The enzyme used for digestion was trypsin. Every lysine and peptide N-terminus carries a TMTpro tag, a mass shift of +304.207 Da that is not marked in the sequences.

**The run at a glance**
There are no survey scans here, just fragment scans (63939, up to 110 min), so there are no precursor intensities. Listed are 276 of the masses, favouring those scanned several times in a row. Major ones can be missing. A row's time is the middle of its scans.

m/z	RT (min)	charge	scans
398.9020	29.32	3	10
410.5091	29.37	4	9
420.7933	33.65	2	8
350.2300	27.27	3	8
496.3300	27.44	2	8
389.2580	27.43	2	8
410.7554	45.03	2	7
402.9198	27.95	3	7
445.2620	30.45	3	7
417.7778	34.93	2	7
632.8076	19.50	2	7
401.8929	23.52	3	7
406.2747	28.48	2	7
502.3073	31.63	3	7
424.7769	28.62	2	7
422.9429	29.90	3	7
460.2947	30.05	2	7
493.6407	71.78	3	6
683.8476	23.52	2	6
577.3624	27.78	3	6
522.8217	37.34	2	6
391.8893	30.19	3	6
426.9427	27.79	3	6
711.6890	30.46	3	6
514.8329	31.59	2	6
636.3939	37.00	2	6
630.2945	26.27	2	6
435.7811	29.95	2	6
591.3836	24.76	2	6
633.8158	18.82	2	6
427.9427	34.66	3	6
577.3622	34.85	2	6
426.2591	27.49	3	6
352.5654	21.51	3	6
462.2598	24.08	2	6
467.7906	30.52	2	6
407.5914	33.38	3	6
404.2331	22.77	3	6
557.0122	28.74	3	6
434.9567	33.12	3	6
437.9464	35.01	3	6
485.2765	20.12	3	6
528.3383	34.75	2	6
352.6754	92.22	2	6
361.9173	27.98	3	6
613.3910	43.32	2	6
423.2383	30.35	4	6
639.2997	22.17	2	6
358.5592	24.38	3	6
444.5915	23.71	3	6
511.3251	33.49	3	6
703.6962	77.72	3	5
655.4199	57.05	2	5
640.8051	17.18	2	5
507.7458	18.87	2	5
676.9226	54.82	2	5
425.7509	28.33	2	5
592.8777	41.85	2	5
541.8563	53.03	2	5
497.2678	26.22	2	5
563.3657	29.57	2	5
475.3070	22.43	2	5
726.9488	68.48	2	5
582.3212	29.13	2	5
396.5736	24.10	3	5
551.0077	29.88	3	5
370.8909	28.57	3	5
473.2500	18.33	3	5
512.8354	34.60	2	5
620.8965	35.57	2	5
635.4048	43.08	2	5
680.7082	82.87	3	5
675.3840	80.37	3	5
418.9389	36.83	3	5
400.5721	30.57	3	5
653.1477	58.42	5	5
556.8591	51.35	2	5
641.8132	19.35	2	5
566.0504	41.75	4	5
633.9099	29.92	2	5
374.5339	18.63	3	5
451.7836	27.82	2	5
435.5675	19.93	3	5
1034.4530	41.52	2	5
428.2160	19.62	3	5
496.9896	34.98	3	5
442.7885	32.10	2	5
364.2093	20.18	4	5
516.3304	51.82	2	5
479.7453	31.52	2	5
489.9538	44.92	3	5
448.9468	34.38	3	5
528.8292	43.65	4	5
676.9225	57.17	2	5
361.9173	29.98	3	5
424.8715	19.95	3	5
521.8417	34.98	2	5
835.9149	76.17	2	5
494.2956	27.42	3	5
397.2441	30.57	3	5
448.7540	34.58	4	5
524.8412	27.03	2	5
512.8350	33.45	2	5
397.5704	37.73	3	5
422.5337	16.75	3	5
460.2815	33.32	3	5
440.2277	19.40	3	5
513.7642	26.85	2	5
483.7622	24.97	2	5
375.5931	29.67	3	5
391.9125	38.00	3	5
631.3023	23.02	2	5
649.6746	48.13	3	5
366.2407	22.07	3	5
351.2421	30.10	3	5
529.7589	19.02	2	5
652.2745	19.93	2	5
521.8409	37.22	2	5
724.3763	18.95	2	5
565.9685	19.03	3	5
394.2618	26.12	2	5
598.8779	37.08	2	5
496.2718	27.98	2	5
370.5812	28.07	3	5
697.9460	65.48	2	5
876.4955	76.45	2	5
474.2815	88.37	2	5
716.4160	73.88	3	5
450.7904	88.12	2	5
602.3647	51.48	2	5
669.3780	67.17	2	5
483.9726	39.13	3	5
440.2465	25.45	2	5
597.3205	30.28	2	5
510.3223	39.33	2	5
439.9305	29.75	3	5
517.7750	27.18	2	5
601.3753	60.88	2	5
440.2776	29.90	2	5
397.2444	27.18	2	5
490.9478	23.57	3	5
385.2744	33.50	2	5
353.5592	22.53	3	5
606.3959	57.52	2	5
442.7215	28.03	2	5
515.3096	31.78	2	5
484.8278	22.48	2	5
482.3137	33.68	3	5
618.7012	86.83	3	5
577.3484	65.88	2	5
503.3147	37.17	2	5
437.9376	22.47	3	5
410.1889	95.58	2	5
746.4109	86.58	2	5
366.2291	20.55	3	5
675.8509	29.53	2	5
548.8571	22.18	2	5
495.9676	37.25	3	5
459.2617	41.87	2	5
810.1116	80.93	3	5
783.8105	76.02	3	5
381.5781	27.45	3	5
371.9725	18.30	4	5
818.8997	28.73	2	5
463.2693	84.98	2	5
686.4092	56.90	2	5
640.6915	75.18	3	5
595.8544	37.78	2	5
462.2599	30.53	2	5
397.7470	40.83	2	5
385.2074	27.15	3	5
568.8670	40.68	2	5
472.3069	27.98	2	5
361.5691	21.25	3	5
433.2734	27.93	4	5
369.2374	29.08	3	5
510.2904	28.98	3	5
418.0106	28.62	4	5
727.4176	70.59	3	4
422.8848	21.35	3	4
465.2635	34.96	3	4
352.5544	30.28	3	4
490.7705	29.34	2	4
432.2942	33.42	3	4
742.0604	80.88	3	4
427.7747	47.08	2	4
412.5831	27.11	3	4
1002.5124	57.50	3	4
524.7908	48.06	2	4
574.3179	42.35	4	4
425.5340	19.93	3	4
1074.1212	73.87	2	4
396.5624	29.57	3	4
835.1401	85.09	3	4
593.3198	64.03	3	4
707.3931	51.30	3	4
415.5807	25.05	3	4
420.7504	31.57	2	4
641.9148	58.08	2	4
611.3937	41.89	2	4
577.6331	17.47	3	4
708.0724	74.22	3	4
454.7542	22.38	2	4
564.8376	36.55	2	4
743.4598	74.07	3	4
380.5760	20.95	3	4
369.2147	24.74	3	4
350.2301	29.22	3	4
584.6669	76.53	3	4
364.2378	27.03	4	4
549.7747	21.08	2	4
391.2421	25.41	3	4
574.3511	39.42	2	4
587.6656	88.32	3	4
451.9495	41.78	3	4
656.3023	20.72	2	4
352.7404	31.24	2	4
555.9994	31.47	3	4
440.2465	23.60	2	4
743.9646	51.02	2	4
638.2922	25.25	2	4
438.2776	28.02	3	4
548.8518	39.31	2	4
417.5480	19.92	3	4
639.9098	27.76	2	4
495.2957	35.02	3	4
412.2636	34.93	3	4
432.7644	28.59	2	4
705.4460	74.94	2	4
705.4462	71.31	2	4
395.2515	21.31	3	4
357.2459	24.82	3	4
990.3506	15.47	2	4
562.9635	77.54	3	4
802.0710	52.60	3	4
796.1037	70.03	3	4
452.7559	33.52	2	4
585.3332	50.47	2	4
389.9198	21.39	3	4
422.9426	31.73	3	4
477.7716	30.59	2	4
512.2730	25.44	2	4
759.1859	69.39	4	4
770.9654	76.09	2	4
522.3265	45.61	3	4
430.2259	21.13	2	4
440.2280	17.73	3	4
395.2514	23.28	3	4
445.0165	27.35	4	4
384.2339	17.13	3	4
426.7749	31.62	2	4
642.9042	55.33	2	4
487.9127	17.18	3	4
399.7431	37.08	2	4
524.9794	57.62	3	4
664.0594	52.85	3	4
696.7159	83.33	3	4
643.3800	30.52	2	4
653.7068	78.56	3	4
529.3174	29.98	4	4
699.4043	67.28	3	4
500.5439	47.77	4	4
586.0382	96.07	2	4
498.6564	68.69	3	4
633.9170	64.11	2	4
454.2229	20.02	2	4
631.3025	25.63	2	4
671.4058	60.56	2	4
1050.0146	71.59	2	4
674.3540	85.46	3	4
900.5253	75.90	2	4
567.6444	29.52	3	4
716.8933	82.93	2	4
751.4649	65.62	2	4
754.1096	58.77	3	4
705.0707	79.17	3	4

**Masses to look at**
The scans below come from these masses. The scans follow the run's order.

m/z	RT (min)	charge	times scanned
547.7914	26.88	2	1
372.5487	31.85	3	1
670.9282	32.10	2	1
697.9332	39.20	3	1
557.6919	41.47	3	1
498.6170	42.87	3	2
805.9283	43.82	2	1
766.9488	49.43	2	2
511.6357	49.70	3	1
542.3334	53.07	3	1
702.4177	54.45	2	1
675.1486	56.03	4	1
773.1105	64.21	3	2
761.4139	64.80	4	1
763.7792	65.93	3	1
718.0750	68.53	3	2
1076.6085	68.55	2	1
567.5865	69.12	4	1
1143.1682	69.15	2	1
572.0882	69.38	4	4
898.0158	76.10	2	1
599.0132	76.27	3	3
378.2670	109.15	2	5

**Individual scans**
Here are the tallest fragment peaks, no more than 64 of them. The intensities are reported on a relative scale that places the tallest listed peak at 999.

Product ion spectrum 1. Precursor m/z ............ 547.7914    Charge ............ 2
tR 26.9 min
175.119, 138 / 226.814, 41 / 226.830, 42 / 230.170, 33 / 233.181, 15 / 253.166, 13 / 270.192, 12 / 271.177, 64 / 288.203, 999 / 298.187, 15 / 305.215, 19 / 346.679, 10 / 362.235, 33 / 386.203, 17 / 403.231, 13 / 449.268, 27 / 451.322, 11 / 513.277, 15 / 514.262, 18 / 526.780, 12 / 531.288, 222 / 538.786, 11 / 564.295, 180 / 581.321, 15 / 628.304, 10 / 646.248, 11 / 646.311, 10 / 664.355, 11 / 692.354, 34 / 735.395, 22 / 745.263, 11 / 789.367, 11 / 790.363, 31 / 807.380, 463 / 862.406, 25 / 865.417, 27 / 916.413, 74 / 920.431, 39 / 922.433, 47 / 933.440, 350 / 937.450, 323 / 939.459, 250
Sequence: GSDQDLR
Match confidence: 0.99
Fragment annotation: 288.203 [y2], 807.380 [b5], 531.288 [y4], 564.295 [b3], 175.119 [y1], 271.177 [y2-NH3], 692.354 [b4], 362.235 [b1], 449.268 [b2], 305.215 [tag ion], 514.262 [y4-NH3], 386.203 [y3-NH3], 513.277 [y4-H2O], 403.231 [y3], 270.192 [y2-H2O], 538.786 [parent-H2O++], 789.367 [b5-H2O], 664.355 [a4], 628.304 [y5-H2O], 646.311 [y5]

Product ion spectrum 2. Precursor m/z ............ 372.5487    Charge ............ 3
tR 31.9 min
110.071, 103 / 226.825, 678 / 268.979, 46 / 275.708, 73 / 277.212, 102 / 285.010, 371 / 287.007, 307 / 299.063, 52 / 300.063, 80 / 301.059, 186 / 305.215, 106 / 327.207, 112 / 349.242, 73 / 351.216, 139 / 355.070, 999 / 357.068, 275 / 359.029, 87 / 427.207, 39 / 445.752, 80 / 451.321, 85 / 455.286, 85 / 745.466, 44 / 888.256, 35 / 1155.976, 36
Sequence: none found

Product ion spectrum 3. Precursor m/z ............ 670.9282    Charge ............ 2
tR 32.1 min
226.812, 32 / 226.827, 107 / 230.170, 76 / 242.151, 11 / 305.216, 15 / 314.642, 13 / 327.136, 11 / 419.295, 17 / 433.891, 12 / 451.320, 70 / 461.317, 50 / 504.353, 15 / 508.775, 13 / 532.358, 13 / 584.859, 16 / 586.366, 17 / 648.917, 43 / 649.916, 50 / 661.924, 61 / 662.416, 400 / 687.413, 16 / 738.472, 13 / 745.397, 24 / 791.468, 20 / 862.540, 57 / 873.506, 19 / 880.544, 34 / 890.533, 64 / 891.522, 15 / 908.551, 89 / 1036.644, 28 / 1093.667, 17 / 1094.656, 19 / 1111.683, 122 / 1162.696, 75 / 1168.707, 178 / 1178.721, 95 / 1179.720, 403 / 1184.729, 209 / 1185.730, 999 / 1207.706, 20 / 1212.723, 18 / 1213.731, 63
Sequence: RAATSVK
Match confidence: 0.95
Fragment annotation: 662.416 [parent-NH3++], 451.320 [y1], 890.533 [b6], 661.924 [parent-H2O++], 862.540 [y6-H2O], 461.317 [b1], 880.544 [y6], 791.468 [b5], 873.506 [b6-NH3], 586.366 [b3-NH3], 687.413 [b4-NH3], 504.353 [a2], 305.216 [tag ion], 738.472 [y4], 532.358 [b2]

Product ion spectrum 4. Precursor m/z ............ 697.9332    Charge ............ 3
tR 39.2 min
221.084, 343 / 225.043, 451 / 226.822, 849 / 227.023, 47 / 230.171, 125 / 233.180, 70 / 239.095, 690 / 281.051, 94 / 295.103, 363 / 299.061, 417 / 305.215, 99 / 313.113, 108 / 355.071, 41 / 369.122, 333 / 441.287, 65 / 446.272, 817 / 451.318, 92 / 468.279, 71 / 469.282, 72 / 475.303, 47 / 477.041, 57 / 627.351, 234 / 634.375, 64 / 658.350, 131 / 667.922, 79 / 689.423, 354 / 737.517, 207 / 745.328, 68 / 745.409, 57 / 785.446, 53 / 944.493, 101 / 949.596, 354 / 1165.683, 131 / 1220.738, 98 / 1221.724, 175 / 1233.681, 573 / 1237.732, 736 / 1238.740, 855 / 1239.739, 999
Sequence: unknown

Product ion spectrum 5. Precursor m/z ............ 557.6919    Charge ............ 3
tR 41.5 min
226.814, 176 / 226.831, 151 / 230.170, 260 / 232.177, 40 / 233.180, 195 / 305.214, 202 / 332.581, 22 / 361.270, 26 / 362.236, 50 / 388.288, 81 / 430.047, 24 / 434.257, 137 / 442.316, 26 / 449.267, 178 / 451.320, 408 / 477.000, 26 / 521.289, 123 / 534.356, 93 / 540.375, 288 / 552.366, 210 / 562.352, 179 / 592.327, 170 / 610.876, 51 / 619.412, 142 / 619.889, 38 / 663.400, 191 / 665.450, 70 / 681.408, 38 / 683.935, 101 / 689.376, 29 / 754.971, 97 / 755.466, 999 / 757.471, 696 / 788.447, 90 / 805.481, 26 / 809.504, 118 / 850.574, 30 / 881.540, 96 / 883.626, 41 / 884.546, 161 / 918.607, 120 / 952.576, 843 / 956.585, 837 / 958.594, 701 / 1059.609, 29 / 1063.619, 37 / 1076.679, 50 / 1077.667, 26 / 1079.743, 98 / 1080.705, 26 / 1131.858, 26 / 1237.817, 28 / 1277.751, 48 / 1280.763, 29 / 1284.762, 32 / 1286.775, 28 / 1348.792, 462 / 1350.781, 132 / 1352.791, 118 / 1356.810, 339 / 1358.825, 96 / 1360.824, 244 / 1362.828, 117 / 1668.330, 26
Sequence: ESAPVKK
Match confidence: 0.99
Fragment annotation: 451.320 [y1], 540.375 [y4++], 305.214 [tag ion], 592.327 [b3], 619.412 [y6++], 434.257 [b1], 521.289 [b2], 1079.743 [y4], 788.447 [b5], 610.876 [b6++], 883.626 [y2], 689.376 [b4], 1237.817 [y6], 442.316 [y2++]

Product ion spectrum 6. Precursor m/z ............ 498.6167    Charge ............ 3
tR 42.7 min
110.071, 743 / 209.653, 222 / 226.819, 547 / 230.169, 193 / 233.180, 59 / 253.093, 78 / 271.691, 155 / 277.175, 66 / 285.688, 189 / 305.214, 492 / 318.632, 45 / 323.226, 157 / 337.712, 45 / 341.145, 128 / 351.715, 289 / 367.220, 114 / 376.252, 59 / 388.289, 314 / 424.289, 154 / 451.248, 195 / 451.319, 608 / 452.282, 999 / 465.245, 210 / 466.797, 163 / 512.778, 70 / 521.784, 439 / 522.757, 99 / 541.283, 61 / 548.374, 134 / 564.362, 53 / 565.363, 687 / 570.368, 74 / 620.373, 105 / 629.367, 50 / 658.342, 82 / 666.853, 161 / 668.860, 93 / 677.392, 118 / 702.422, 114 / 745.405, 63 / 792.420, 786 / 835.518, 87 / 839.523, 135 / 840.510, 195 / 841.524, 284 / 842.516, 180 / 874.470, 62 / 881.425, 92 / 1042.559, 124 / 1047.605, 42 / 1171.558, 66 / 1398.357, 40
Sequence: FPAGDHNK
Match confidence: 0.99
Fragment annotation: 452.282 [b1], 792.420 [b5], 110.071 [H immonium], 565.363 [y2], 451.319 [y1], 305.214 [tag ion], 521.784 [y7++], 351.715 [y3++], 465.245 [b6++], 424.289 [a1], 341.145 [PAGD internal], 1042.559 [y7], 677.392 [b4], 702.422 [y3], 620.373 [b3], 253.093 [DH internal], 512.778 [y7-H2O++], 874.470 [y5]

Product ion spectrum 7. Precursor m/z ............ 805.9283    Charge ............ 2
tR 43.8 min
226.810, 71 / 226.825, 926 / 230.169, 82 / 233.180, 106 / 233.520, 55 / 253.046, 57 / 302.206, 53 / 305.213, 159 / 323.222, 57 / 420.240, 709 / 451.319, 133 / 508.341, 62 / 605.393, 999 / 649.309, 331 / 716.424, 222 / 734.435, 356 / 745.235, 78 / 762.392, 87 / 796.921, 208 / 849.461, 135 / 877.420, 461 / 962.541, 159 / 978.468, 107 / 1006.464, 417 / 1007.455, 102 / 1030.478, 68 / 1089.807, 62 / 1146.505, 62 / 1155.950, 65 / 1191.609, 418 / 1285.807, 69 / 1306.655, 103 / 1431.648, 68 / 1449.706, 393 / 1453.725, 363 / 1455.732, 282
Sequence: N(+0.98)GGDIDEPGK
Match confidence: 0.99
Fragment annotation: 605.393 [y3], 420.240 [b1], 877.420 [b6], 1191.609 [y9], 1006.464 [b7], 734.435 [y4], 649.309 [b4], 716.424 [y4-H2O], 796.921 [parent-H2O++], 305.213 [tag ion], 962.541 [y6], 849.461 [y5], 451.319 [y1], 978.468 [a7], 762.392 [b5], 508.341 [y2]

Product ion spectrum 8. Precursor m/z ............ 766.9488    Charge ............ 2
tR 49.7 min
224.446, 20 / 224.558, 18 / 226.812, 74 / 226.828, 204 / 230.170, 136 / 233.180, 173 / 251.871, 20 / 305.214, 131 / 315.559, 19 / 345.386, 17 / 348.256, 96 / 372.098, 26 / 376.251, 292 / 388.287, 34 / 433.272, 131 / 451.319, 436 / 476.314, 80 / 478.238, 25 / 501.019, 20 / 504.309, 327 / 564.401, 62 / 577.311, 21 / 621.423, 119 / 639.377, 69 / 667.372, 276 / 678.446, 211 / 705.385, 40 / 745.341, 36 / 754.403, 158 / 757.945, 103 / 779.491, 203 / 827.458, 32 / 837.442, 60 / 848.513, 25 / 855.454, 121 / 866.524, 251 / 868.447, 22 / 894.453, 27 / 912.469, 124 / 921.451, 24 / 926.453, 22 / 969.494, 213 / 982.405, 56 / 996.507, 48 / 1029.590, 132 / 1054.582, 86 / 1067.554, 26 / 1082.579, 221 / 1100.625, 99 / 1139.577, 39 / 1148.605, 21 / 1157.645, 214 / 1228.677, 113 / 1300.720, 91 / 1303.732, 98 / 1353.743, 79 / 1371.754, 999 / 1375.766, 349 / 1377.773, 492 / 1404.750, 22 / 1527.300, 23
Sequence: AGAYSTGGIK
Match confidence: 0.99
Fragment annotation: 451.319 [y1], 504.309 [b3], 376.251 [b1], 667.372 [b4], 866.524 [y6], 1082.579 [b9], 1157.645 [y9], 969.494 [b8], 678.446 [y4], 779.491 [y5], 754.403 [b5], 1029.590 [y7], 433.272 [b2], 305.214 [tag ion], 912.469 [b7], 855.454 [b6], 621.423 [y3], 757.945 [parent-H2O++], 1100.625 [y8], 348.256 [a1], 1054.582 [a9], 476.314 [a3], 639.377 [a4], 564.401 [y2], 837.442 [b6-H2O], 827.458 [a6], 848.513 [y6-H2O]

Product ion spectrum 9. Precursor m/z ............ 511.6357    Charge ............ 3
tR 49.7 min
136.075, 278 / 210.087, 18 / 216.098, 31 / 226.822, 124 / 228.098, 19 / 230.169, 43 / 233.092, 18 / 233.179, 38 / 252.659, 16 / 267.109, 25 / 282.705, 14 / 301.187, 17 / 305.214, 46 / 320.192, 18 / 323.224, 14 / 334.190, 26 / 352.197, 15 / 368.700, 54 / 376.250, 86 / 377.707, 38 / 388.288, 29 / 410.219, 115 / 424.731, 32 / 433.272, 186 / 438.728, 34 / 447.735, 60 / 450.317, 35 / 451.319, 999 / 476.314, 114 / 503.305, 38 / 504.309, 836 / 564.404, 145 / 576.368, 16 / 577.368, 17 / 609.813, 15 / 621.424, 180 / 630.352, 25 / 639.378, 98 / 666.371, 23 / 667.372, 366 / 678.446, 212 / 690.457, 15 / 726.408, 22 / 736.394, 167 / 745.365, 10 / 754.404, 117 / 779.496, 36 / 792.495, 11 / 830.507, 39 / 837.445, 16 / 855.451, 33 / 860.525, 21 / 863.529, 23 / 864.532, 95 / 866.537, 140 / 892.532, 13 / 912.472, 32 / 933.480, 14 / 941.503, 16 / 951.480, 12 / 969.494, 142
Same neutral mass as scan 8, in a different charge state and at about the same time. Shared peaks include that scan's b6, b7, b8, y1, y2, y3, y4 and y5.
Sequence: AGAYSTGGIK
Match confidence: 0.99
Fragment annotation: 451.319 [y1], 504.309 [b3], 667.372 [b4], 136.075 [Y immonium], 678.446 [y4], 433.272 [b2], 621.424 [y3], 736.394 [b5-H2O], 564.404 [y2], 969.494 [b8], 754.404 [b5], 476.314 [a3], 639.378 [a4], 376.250 [b1], 305.214 [tag ion], 779.496 [y5], 855.451 [b6], 912.472 [b7], 216.098 [TGG internal], 726.408 [a5], 837.445 [b6-H2O], 941.503 [a8], 282.705 [y2++], 951.480 [b8-H2O]

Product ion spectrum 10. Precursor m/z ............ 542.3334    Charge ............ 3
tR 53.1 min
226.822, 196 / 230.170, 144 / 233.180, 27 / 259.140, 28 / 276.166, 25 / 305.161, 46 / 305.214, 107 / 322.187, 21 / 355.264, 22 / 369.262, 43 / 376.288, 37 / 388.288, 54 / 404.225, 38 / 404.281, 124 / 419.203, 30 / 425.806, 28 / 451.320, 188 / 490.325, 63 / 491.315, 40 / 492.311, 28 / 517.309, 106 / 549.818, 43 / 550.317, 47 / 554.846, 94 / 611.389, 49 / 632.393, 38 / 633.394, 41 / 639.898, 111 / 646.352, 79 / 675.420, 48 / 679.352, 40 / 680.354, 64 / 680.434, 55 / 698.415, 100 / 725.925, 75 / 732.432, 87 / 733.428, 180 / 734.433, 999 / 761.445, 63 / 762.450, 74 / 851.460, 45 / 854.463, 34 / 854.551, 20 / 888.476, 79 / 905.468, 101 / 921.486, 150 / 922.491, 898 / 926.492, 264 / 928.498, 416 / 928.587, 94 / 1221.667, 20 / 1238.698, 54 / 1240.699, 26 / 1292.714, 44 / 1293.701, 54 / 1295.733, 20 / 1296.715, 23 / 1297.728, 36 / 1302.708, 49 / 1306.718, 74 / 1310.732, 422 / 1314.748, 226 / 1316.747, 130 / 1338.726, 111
Sequence: KLQ(+0.98)ELGATR
Match confidence: 0.90
Fragment annotation: 639.898 [b6++], 305.214 [tag ion], 517.309 [y5], 554.846 [b4++], 646.352 [y6], 888.476 [y8], 490.325 [b3++], 611.389 [b5++], 675.420 [b7++], 369.262 [b1++], 404.225 [y4], 259.140 [y2-NH3], 425.806 [b2++], 276.166 [y2]

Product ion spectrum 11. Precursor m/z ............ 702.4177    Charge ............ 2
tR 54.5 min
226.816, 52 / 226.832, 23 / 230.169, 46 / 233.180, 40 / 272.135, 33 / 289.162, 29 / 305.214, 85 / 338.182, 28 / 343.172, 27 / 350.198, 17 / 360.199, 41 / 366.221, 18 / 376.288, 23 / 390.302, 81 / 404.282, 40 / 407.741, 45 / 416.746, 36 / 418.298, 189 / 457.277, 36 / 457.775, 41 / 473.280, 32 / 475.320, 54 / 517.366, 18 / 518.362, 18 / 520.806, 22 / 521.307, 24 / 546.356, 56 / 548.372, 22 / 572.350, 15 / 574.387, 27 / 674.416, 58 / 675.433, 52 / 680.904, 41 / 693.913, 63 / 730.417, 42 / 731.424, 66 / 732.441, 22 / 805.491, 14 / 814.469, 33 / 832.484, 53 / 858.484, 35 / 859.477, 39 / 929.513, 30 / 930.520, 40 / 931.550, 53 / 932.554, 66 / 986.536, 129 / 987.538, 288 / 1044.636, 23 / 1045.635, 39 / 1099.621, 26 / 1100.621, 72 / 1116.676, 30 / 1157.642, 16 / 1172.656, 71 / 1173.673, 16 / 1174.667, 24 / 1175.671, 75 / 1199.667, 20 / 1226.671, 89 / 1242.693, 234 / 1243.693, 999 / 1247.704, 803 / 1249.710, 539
Sequence: LGAQGTVLAGGR
Match confidence: 0.99
Fragment annotation: 418.298 [b1], 986.536 [y11], 305.214 [tag ion], 390.302 [a1], 674.416 [b4], 546.356 [b3], 475.320 [b2], 931.550 [b7], 832.484 [b6], 730.417 [y8], 360.199 [y4], 858.484 [y9], 272.135 [y3-NH3], 814.469 [b6-H2O], 473.280 [y5], 929.513 [y10], 289.162 [y3], 343.172 [y4-NH3], 1044.636 [b8], 518.362 [a3], 572.350 [y6]

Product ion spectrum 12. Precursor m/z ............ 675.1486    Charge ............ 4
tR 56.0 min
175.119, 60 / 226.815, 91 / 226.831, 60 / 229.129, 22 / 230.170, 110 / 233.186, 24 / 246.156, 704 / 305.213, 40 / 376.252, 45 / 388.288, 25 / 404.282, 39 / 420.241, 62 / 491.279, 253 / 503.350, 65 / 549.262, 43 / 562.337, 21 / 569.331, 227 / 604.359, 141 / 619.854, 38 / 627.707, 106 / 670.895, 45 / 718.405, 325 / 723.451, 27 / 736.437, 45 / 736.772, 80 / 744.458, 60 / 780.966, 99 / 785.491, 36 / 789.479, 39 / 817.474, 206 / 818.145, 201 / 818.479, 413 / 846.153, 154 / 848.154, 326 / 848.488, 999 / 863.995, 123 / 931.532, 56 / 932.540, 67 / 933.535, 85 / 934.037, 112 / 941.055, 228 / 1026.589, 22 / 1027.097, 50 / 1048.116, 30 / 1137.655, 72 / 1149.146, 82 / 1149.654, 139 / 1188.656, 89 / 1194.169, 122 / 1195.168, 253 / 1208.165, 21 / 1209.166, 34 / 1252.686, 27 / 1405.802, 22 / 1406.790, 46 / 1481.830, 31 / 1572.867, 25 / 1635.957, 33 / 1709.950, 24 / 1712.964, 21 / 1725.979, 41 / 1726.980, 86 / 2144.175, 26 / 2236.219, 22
Sequence: ADLNVPVKDGKVTSDAR
Match confidence: 0.99
Fragment annotation: 246.156 [y2], 818.479 [b15+++ iso1], 718.405 [b4], 491.279 [b2], 941.055 [y12++], 569.331 [y8++], 817.474 [b5], 818.145 [b15+++], 604.359 [b3], 627.707 [y12+++], 780.966 [b9++], 736.772 [y15+++ iso1], 1137.655 [y8], 932.540 [y12-NH3++], 175.119 [y1], 744.458 [PVKD internal], 376.252 [b1], 670.895 [parent-NH3++++], 736.437 [y15+++], 549.262 [y5], 305.213 [tag ion], 789.479 [a5], 1252.686 [y9], 723.451 [b8++], 229.129 [y2-NH3], 562.337 [y10+++]

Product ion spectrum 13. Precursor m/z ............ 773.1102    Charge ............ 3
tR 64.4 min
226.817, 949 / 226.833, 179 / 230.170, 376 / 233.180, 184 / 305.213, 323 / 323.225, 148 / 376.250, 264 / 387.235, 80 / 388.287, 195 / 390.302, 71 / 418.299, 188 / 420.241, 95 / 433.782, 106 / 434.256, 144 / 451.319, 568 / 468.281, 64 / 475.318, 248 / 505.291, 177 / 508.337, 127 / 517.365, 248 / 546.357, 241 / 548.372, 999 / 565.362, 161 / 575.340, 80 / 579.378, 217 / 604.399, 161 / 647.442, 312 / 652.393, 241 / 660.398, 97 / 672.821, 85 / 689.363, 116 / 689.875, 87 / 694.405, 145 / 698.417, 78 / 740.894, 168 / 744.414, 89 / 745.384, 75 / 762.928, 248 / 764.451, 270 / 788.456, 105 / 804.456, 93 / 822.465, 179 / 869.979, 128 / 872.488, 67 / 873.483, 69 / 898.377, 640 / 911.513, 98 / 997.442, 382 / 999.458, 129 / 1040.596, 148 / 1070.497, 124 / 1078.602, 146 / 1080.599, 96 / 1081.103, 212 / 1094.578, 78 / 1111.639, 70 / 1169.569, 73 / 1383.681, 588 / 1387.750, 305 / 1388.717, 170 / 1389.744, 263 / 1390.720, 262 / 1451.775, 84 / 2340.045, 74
Sequence: EKPTW(+31.99)LEVDAGK
Match confidence: 0.35
Fragment annotation: 451.319 [y1], 305.213 [tag ion], 762.928 [b7++], 579.378 [y3], 694.405 [y4], 434.256 [b1], 869.979 [b9++], 508.337 [y2], 433.782 [b2++], 1451.775 [y10], 698.417 [b6++]

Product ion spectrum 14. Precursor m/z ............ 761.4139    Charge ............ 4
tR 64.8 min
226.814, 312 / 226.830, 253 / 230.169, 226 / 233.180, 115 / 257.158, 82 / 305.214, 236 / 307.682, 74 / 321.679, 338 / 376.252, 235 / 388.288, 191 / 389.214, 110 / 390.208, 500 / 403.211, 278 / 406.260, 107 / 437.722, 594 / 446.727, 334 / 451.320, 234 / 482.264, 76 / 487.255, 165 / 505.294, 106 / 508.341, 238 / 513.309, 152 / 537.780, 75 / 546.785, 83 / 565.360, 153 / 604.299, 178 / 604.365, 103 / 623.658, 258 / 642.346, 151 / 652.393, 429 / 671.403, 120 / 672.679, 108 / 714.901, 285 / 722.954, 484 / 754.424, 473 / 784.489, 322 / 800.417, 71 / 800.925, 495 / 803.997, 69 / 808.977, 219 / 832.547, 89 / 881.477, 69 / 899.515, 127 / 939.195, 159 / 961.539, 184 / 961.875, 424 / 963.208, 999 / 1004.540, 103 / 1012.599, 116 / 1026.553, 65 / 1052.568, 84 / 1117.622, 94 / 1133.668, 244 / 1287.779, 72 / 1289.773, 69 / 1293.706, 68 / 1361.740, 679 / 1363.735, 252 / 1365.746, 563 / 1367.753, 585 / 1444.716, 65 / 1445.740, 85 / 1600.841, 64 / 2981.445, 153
Sequence: AHEYSVTDGGDKFYIVSNK
Match confidence: 0.99
Fragment annotation: 437.722 [b5-H2O++], 652.393 [y3], 321.679 [b3++], 446.727 [b5++], 403.211 [b4++], 623.658 [b12+++], 305.214 [tag ion], 376.252 [b1], 451.320 [y1], 604.299 [b8++], 487.255 [b6-H2O++], 565.360 [y2], 513.309 [b2], 642.346 [b3], 672.679 [b13+++], 546.785 [b7++], 257.158 [b2++], 537.780 [b7-H2O++], 803.997 [y8++]

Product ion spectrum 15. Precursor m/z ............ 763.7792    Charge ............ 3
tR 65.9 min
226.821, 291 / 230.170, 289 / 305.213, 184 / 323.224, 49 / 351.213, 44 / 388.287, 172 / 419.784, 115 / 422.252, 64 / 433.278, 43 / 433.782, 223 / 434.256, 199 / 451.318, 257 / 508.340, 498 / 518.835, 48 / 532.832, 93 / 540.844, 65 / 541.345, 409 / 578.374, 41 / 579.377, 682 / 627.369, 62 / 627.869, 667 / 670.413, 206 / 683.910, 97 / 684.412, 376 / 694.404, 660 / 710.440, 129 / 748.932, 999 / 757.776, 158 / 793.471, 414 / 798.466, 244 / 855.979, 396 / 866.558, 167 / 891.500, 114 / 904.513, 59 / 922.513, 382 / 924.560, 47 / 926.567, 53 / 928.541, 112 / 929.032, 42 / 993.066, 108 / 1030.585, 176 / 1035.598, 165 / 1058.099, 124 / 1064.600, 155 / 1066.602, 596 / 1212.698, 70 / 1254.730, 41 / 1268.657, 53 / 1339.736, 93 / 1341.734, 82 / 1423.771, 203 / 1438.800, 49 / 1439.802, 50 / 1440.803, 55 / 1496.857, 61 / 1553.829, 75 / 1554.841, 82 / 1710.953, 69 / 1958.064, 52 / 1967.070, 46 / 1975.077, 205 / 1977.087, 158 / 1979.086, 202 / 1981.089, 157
Sequence: EKPTW(+3.99)LEVDAGK
Match confidence: 0.90
Fragment annotation: 748.932 [b7++], 579.377 [y3], 627.869 [b5++], 694.404 [y4], 508.340 [y2], 793.471 [y5], 855.979 [b9++], 922.513 [y6], 684.412 [b6++], 451.318 [y1], 798.466 [b8++], 433.782 [b2++], 1423.771 [y10], 434.256 [b1], 305.213 [tag ion], 866.558 [b2], 1035.598 [y7], 757.776 [parent-H2O+++], 891.500 [b10++], 928.541 [y11++], 532.832 [b4++], 1710.953 [b9], 1496.857 [b7], 1254.730 [b5]

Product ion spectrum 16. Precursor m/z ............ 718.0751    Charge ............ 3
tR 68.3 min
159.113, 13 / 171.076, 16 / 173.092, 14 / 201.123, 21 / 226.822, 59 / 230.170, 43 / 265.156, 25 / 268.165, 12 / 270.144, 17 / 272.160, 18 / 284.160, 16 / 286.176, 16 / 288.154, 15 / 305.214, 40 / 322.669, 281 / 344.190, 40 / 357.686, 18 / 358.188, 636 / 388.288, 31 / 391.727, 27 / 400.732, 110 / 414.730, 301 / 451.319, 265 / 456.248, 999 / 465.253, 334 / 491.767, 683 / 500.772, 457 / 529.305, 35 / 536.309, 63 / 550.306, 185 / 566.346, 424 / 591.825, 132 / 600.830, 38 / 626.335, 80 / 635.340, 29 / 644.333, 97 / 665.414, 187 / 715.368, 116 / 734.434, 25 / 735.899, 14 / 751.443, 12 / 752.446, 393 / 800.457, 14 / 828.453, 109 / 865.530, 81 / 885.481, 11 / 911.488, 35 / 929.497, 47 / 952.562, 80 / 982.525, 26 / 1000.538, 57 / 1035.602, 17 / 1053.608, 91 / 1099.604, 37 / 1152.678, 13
Sequence: SHDALTAVTSLSVDK
Match confidence: 0.99
Fragment annotation: 456.248 [b6-H2O++], 491.767 [b7-H2O++], 358.188 [b4++], 500.772 [b7++], 566.346 [y2], 752.446 [y4], 465.253 [b6++], 414.730 [b5++], 322.669 [b3++], 451.319 [y1], 665.414 [y3], 550.306 [b8++], 591.825 [b9-H2O++], 715.368 [b4], 828.453 [b5], 644.333 [b3], 1053.608 [y7], 865.530 [y5], 952.562 [y6], 1000.538 [b7], 929.497 [b6], 305.214 [tag ion], 600.830 [b9++], 1099.604 [b8], 529.305 [b2], 911.488 [b6-H2O], 635.340 [b10-H2O++], 982.525 [b7-H2O], 734.434 [y4-H2O], 265.156 [b2++], 201.123 [VT internal], 272.160 [TAV internal], 270.144 [VTS-H2O internal], 1035.602 [y7-H2O], 286.176 [ALT internal], 288.154 [VTS internal], 173.092 [TA internal], 800.457 [a5], 1152.678 [y8], 268.165 [ALT-H2O internal]

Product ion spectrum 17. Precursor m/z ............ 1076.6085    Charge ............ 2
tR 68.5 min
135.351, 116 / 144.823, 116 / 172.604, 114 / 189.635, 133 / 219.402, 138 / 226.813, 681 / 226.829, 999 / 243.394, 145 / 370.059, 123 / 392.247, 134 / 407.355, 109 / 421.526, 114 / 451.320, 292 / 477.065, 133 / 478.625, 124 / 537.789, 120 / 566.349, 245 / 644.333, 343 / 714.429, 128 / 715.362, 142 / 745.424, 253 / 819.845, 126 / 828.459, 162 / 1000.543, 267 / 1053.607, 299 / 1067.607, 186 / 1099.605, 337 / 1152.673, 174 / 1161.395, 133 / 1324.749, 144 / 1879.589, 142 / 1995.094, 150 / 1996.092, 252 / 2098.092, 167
The same neutral mass as scan 16, at another charge and at about the same time. Recurring here: that scan's b4, b5, b7, b8, y1, y2, y7 and y8.
Sequence: SHDALTAVTSLSVDK
Match confidence: 0.99
Fragment annotation: 644.333 [b3], 1099.605 [b8], 1053.607 [y7], 451.320 [y1], 1000.543 [b7], 566.349 [y2], 1067.607 [parent-H2O++], 1152.673 [y8], 828.459 [b5], 1324.749 [y10], 715.362 [b4], 392.247 [b1]

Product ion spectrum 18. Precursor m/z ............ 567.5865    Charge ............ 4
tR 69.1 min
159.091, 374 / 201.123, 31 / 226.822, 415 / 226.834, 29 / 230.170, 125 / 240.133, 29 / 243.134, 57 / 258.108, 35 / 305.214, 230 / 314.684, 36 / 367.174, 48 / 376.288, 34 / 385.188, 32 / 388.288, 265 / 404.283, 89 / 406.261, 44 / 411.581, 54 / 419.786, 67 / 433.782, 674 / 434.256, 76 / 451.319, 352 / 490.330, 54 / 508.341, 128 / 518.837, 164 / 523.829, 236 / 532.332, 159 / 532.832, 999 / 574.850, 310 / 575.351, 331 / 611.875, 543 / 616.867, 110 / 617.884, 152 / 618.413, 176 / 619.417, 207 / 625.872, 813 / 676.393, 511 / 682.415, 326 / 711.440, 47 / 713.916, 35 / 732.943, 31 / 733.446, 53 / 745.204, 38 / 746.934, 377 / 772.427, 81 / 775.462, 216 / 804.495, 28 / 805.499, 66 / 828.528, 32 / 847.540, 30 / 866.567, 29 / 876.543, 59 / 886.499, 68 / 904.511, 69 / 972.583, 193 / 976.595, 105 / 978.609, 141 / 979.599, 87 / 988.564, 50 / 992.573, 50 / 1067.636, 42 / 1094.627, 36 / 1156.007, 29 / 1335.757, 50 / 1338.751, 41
Against scan 15, the neutral mass is about 22.00 Da lighter. Recurring here: that scan's b1, b2++, b4++, y1 and y2.
Sequence: EKPTWLEVD(-18.01)AGK
Match confidence: 0.90
Fragment annotation: 532.832 [b4++], 625.872 [b5++], 433.782 [b2++], 676.393 [y4], 746.934 [b7++], 159.091 [W immonium], 451.319 [y1], 682.415 [b6++], 523.829 [b4-H2O++], 305.214 [tag ion], 775.462 [y5], 508.341 [y2], 616.867 [b5-H2O++], 434.256 [b1], 904.511 [y6], 886.499 [y6-H2O], 243.134 [LE internal], 490.330 [y2-H2O], 367.174 [PTW-H2O internal], 406.261 [a1], 385.188 [PTW internal]

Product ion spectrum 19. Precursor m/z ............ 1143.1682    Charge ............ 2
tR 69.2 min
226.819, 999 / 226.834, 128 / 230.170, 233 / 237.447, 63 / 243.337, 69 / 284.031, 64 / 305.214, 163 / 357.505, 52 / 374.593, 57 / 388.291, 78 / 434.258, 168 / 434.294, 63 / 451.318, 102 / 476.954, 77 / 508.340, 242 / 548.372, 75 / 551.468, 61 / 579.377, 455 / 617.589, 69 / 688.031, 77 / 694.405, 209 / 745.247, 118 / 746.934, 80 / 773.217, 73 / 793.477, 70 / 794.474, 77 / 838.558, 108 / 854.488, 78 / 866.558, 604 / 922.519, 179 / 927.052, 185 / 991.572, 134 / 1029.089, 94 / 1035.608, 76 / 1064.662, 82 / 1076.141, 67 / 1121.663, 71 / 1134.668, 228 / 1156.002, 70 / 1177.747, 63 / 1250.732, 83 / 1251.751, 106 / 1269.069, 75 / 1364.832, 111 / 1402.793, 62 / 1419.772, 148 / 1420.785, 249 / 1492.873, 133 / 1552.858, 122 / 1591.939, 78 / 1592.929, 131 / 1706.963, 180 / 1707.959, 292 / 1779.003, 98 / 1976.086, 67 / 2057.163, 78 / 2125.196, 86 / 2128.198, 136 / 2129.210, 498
Compared with scan 15, this peptide measures about 3.99 Da lighter. Recurring here: scan 15's b2, y1, y2, y3, y4, y5, y6 and y7. Shifted by that mass, divided by the ion's charge: scan 15's b5 to 1250.732, b7 to 1492.873, b7++ to 746.934, b9 to 1706.963, y10 to 1419.772.
Sequence: EKPTWLEVDAGK
Match confidence: 0.99
Fragment annotation: 866.558 [b2], 579.377 [y3], 1707.959 [b9 iso1], 1420.785 [y10 iso1], 508.340 [y2], 1134.668 [parent-NH3++], 694.405 [y4], 1706.963 [b9], 922.519 [y6], 434.258 [b1], 305.214 [tag ion], 1419.772 [y10], 1492.873 [b7], 1592.929 [b8 iso1], 838.558 [a2], 451.318 [y1], 1250.732 [b5], 1064.662 [b4], 746.934 [b7++], 1591.939 [b8], 1035.608 [y7], 793.477 [y5], 434.294 [y1-NH3]

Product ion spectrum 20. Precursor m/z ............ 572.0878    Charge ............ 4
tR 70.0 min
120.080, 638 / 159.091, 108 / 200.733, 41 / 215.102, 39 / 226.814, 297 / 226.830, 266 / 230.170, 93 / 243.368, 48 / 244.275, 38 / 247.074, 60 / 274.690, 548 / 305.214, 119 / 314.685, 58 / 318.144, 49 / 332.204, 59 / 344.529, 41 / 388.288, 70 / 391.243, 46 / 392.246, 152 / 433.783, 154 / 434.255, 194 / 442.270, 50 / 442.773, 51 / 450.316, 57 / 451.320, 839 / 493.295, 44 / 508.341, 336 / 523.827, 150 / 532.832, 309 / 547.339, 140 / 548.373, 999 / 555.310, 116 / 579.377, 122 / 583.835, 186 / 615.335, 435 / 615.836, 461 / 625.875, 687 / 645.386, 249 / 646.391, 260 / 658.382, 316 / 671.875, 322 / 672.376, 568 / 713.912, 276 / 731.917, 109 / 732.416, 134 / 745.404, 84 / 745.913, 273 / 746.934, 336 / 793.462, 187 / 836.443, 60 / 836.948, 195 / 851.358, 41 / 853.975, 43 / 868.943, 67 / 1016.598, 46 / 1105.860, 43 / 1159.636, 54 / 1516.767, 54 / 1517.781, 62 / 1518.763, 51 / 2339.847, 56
The same neutral mass as scan 19, in a different charge state. Recurring here: that scan's b1, b7++, y1, y2, y3 and y5.
Sequence: EKPTWLEVDAGK
Match confidence: 0.99
Fragment annotation: 451.320 [y1], 625.875 [b5++], 508.341 [y2], 746.934 [b7++], 532.832 [b4++], 434.255 [b1], 793.462 [y5], 433.783 [b2++], 523.827 [b4-H2O++], 579.377 [y3], 305.214 [tag ion], 159.091 [W immonium], 853.975 [b9++]

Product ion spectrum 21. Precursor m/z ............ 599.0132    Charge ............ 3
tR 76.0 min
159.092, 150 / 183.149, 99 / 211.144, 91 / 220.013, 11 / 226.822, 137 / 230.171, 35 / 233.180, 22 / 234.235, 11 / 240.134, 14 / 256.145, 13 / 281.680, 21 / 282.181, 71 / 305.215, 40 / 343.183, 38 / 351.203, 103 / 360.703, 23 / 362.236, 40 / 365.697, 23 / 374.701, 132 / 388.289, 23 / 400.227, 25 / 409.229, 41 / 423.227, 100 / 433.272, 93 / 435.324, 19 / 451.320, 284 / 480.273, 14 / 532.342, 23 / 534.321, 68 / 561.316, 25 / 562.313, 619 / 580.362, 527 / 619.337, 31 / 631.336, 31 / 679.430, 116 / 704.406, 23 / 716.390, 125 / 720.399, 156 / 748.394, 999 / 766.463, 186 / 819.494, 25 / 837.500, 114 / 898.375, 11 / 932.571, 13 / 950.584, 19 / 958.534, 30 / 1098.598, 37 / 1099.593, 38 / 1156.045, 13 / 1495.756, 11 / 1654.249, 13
Sequence: GAEWPLASVEK
Match confidence: 0.99
Fragment annotation: 748.394 [b4], 562.313 [b3], 580.362 [y2], 451.320 [y1], 766.463 [y4], 720.399 [a4], 159.092 [W immonium], 679.430 [y3], 837.500 [y5], 183.149 [PL-CO internal], 433.272 [b2], 211.144 [PL internal], 282.181 [PLA internal], 534.321 [a3], 362.236 [b1], 305.215 [tag ion], 1099.593 [b8-H2O iso1], 1098.598 [b8-H2O], 958.534 [b6], 819.494 [y5-H2O], 281.680 [y2-H2O++], 950.584 [y6], 932.571 [y6-H2O]

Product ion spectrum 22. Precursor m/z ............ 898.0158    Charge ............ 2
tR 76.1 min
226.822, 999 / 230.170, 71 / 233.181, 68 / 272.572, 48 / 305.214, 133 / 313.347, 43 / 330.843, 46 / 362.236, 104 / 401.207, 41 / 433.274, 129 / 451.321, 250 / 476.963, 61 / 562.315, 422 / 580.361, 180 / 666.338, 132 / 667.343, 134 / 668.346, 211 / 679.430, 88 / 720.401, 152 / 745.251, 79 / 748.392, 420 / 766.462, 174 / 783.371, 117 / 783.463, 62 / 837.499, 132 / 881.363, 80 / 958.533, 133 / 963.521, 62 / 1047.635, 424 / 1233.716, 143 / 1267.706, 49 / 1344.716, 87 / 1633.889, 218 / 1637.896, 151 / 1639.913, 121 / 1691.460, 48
The same neutral mass as scan 21, in a different charge state and at about the same time. Shared peaks include that scan's b3, b4, b6, y1, y2, y3, y4 and y5.
Sequence: GAEWPLASVEK
Match confidence: 0.99
Fragment annotation: 1047.635 [y7], 562.315 [b3], 748.392 [b4], 451.321 [y1], 580.361 [y2], 766.462 [y4], 720.401 [a4], 1233.716 [y8], 305.214 [tag ion], 958.533 [b6], 837.499 [y5], 433.274 [b2], 362.236 [b1], 679.430 [y3], 1344.716 [b10]

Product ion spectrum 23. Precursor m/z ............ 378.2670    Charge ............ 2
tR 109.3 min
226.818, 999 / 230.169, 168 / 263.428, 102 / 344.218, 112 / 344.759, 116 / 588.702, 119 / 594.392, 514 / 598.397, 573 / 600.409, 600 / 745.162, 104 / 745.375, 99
Sequence: unidentified

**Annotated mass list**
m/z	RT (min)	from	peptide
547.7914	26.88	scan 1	GSDQDLR
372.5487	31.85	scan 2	unassigned
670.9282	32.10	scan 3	RAATSVK
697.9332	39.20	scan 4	unassigned
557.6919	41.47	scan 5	ESAPVKK
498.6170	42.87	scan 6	FPAGDHNK
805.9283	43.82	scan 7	N(+0.98)GGDIDEPGK
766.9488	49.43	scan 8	AGAYSTGGIK
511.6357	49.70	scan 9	AGAYSTGGIK
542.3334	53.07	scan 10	KLQ(+0.98)ELGATR
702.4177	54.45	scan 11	LGAQGTVLAGGR
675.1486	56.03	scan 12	ADLNVPVKDGKVTSDAR
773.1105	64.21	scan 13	EKPTW(+31.99)LEVDAGK (only a guess)
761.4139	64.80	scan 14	AHEYSVTDGGDKFYIVSNK
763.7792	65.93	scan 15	EKPTW(+3.99)LEVDAGK
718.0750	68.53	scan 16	SHDALTAVTSLSVDK
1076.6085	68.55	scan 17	SHDALTAVTSLSVDK
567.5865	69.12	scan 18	EKPTWLEVD(-18.01)AGK
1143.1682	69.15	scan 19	EKPTWLEVDAGK
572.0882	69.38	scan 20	EKPTWLEVDAGK
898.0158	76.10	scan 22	GAEWPLASVEK
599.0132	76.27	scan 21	GAEWPLASVEK
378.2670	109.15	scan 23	unassigned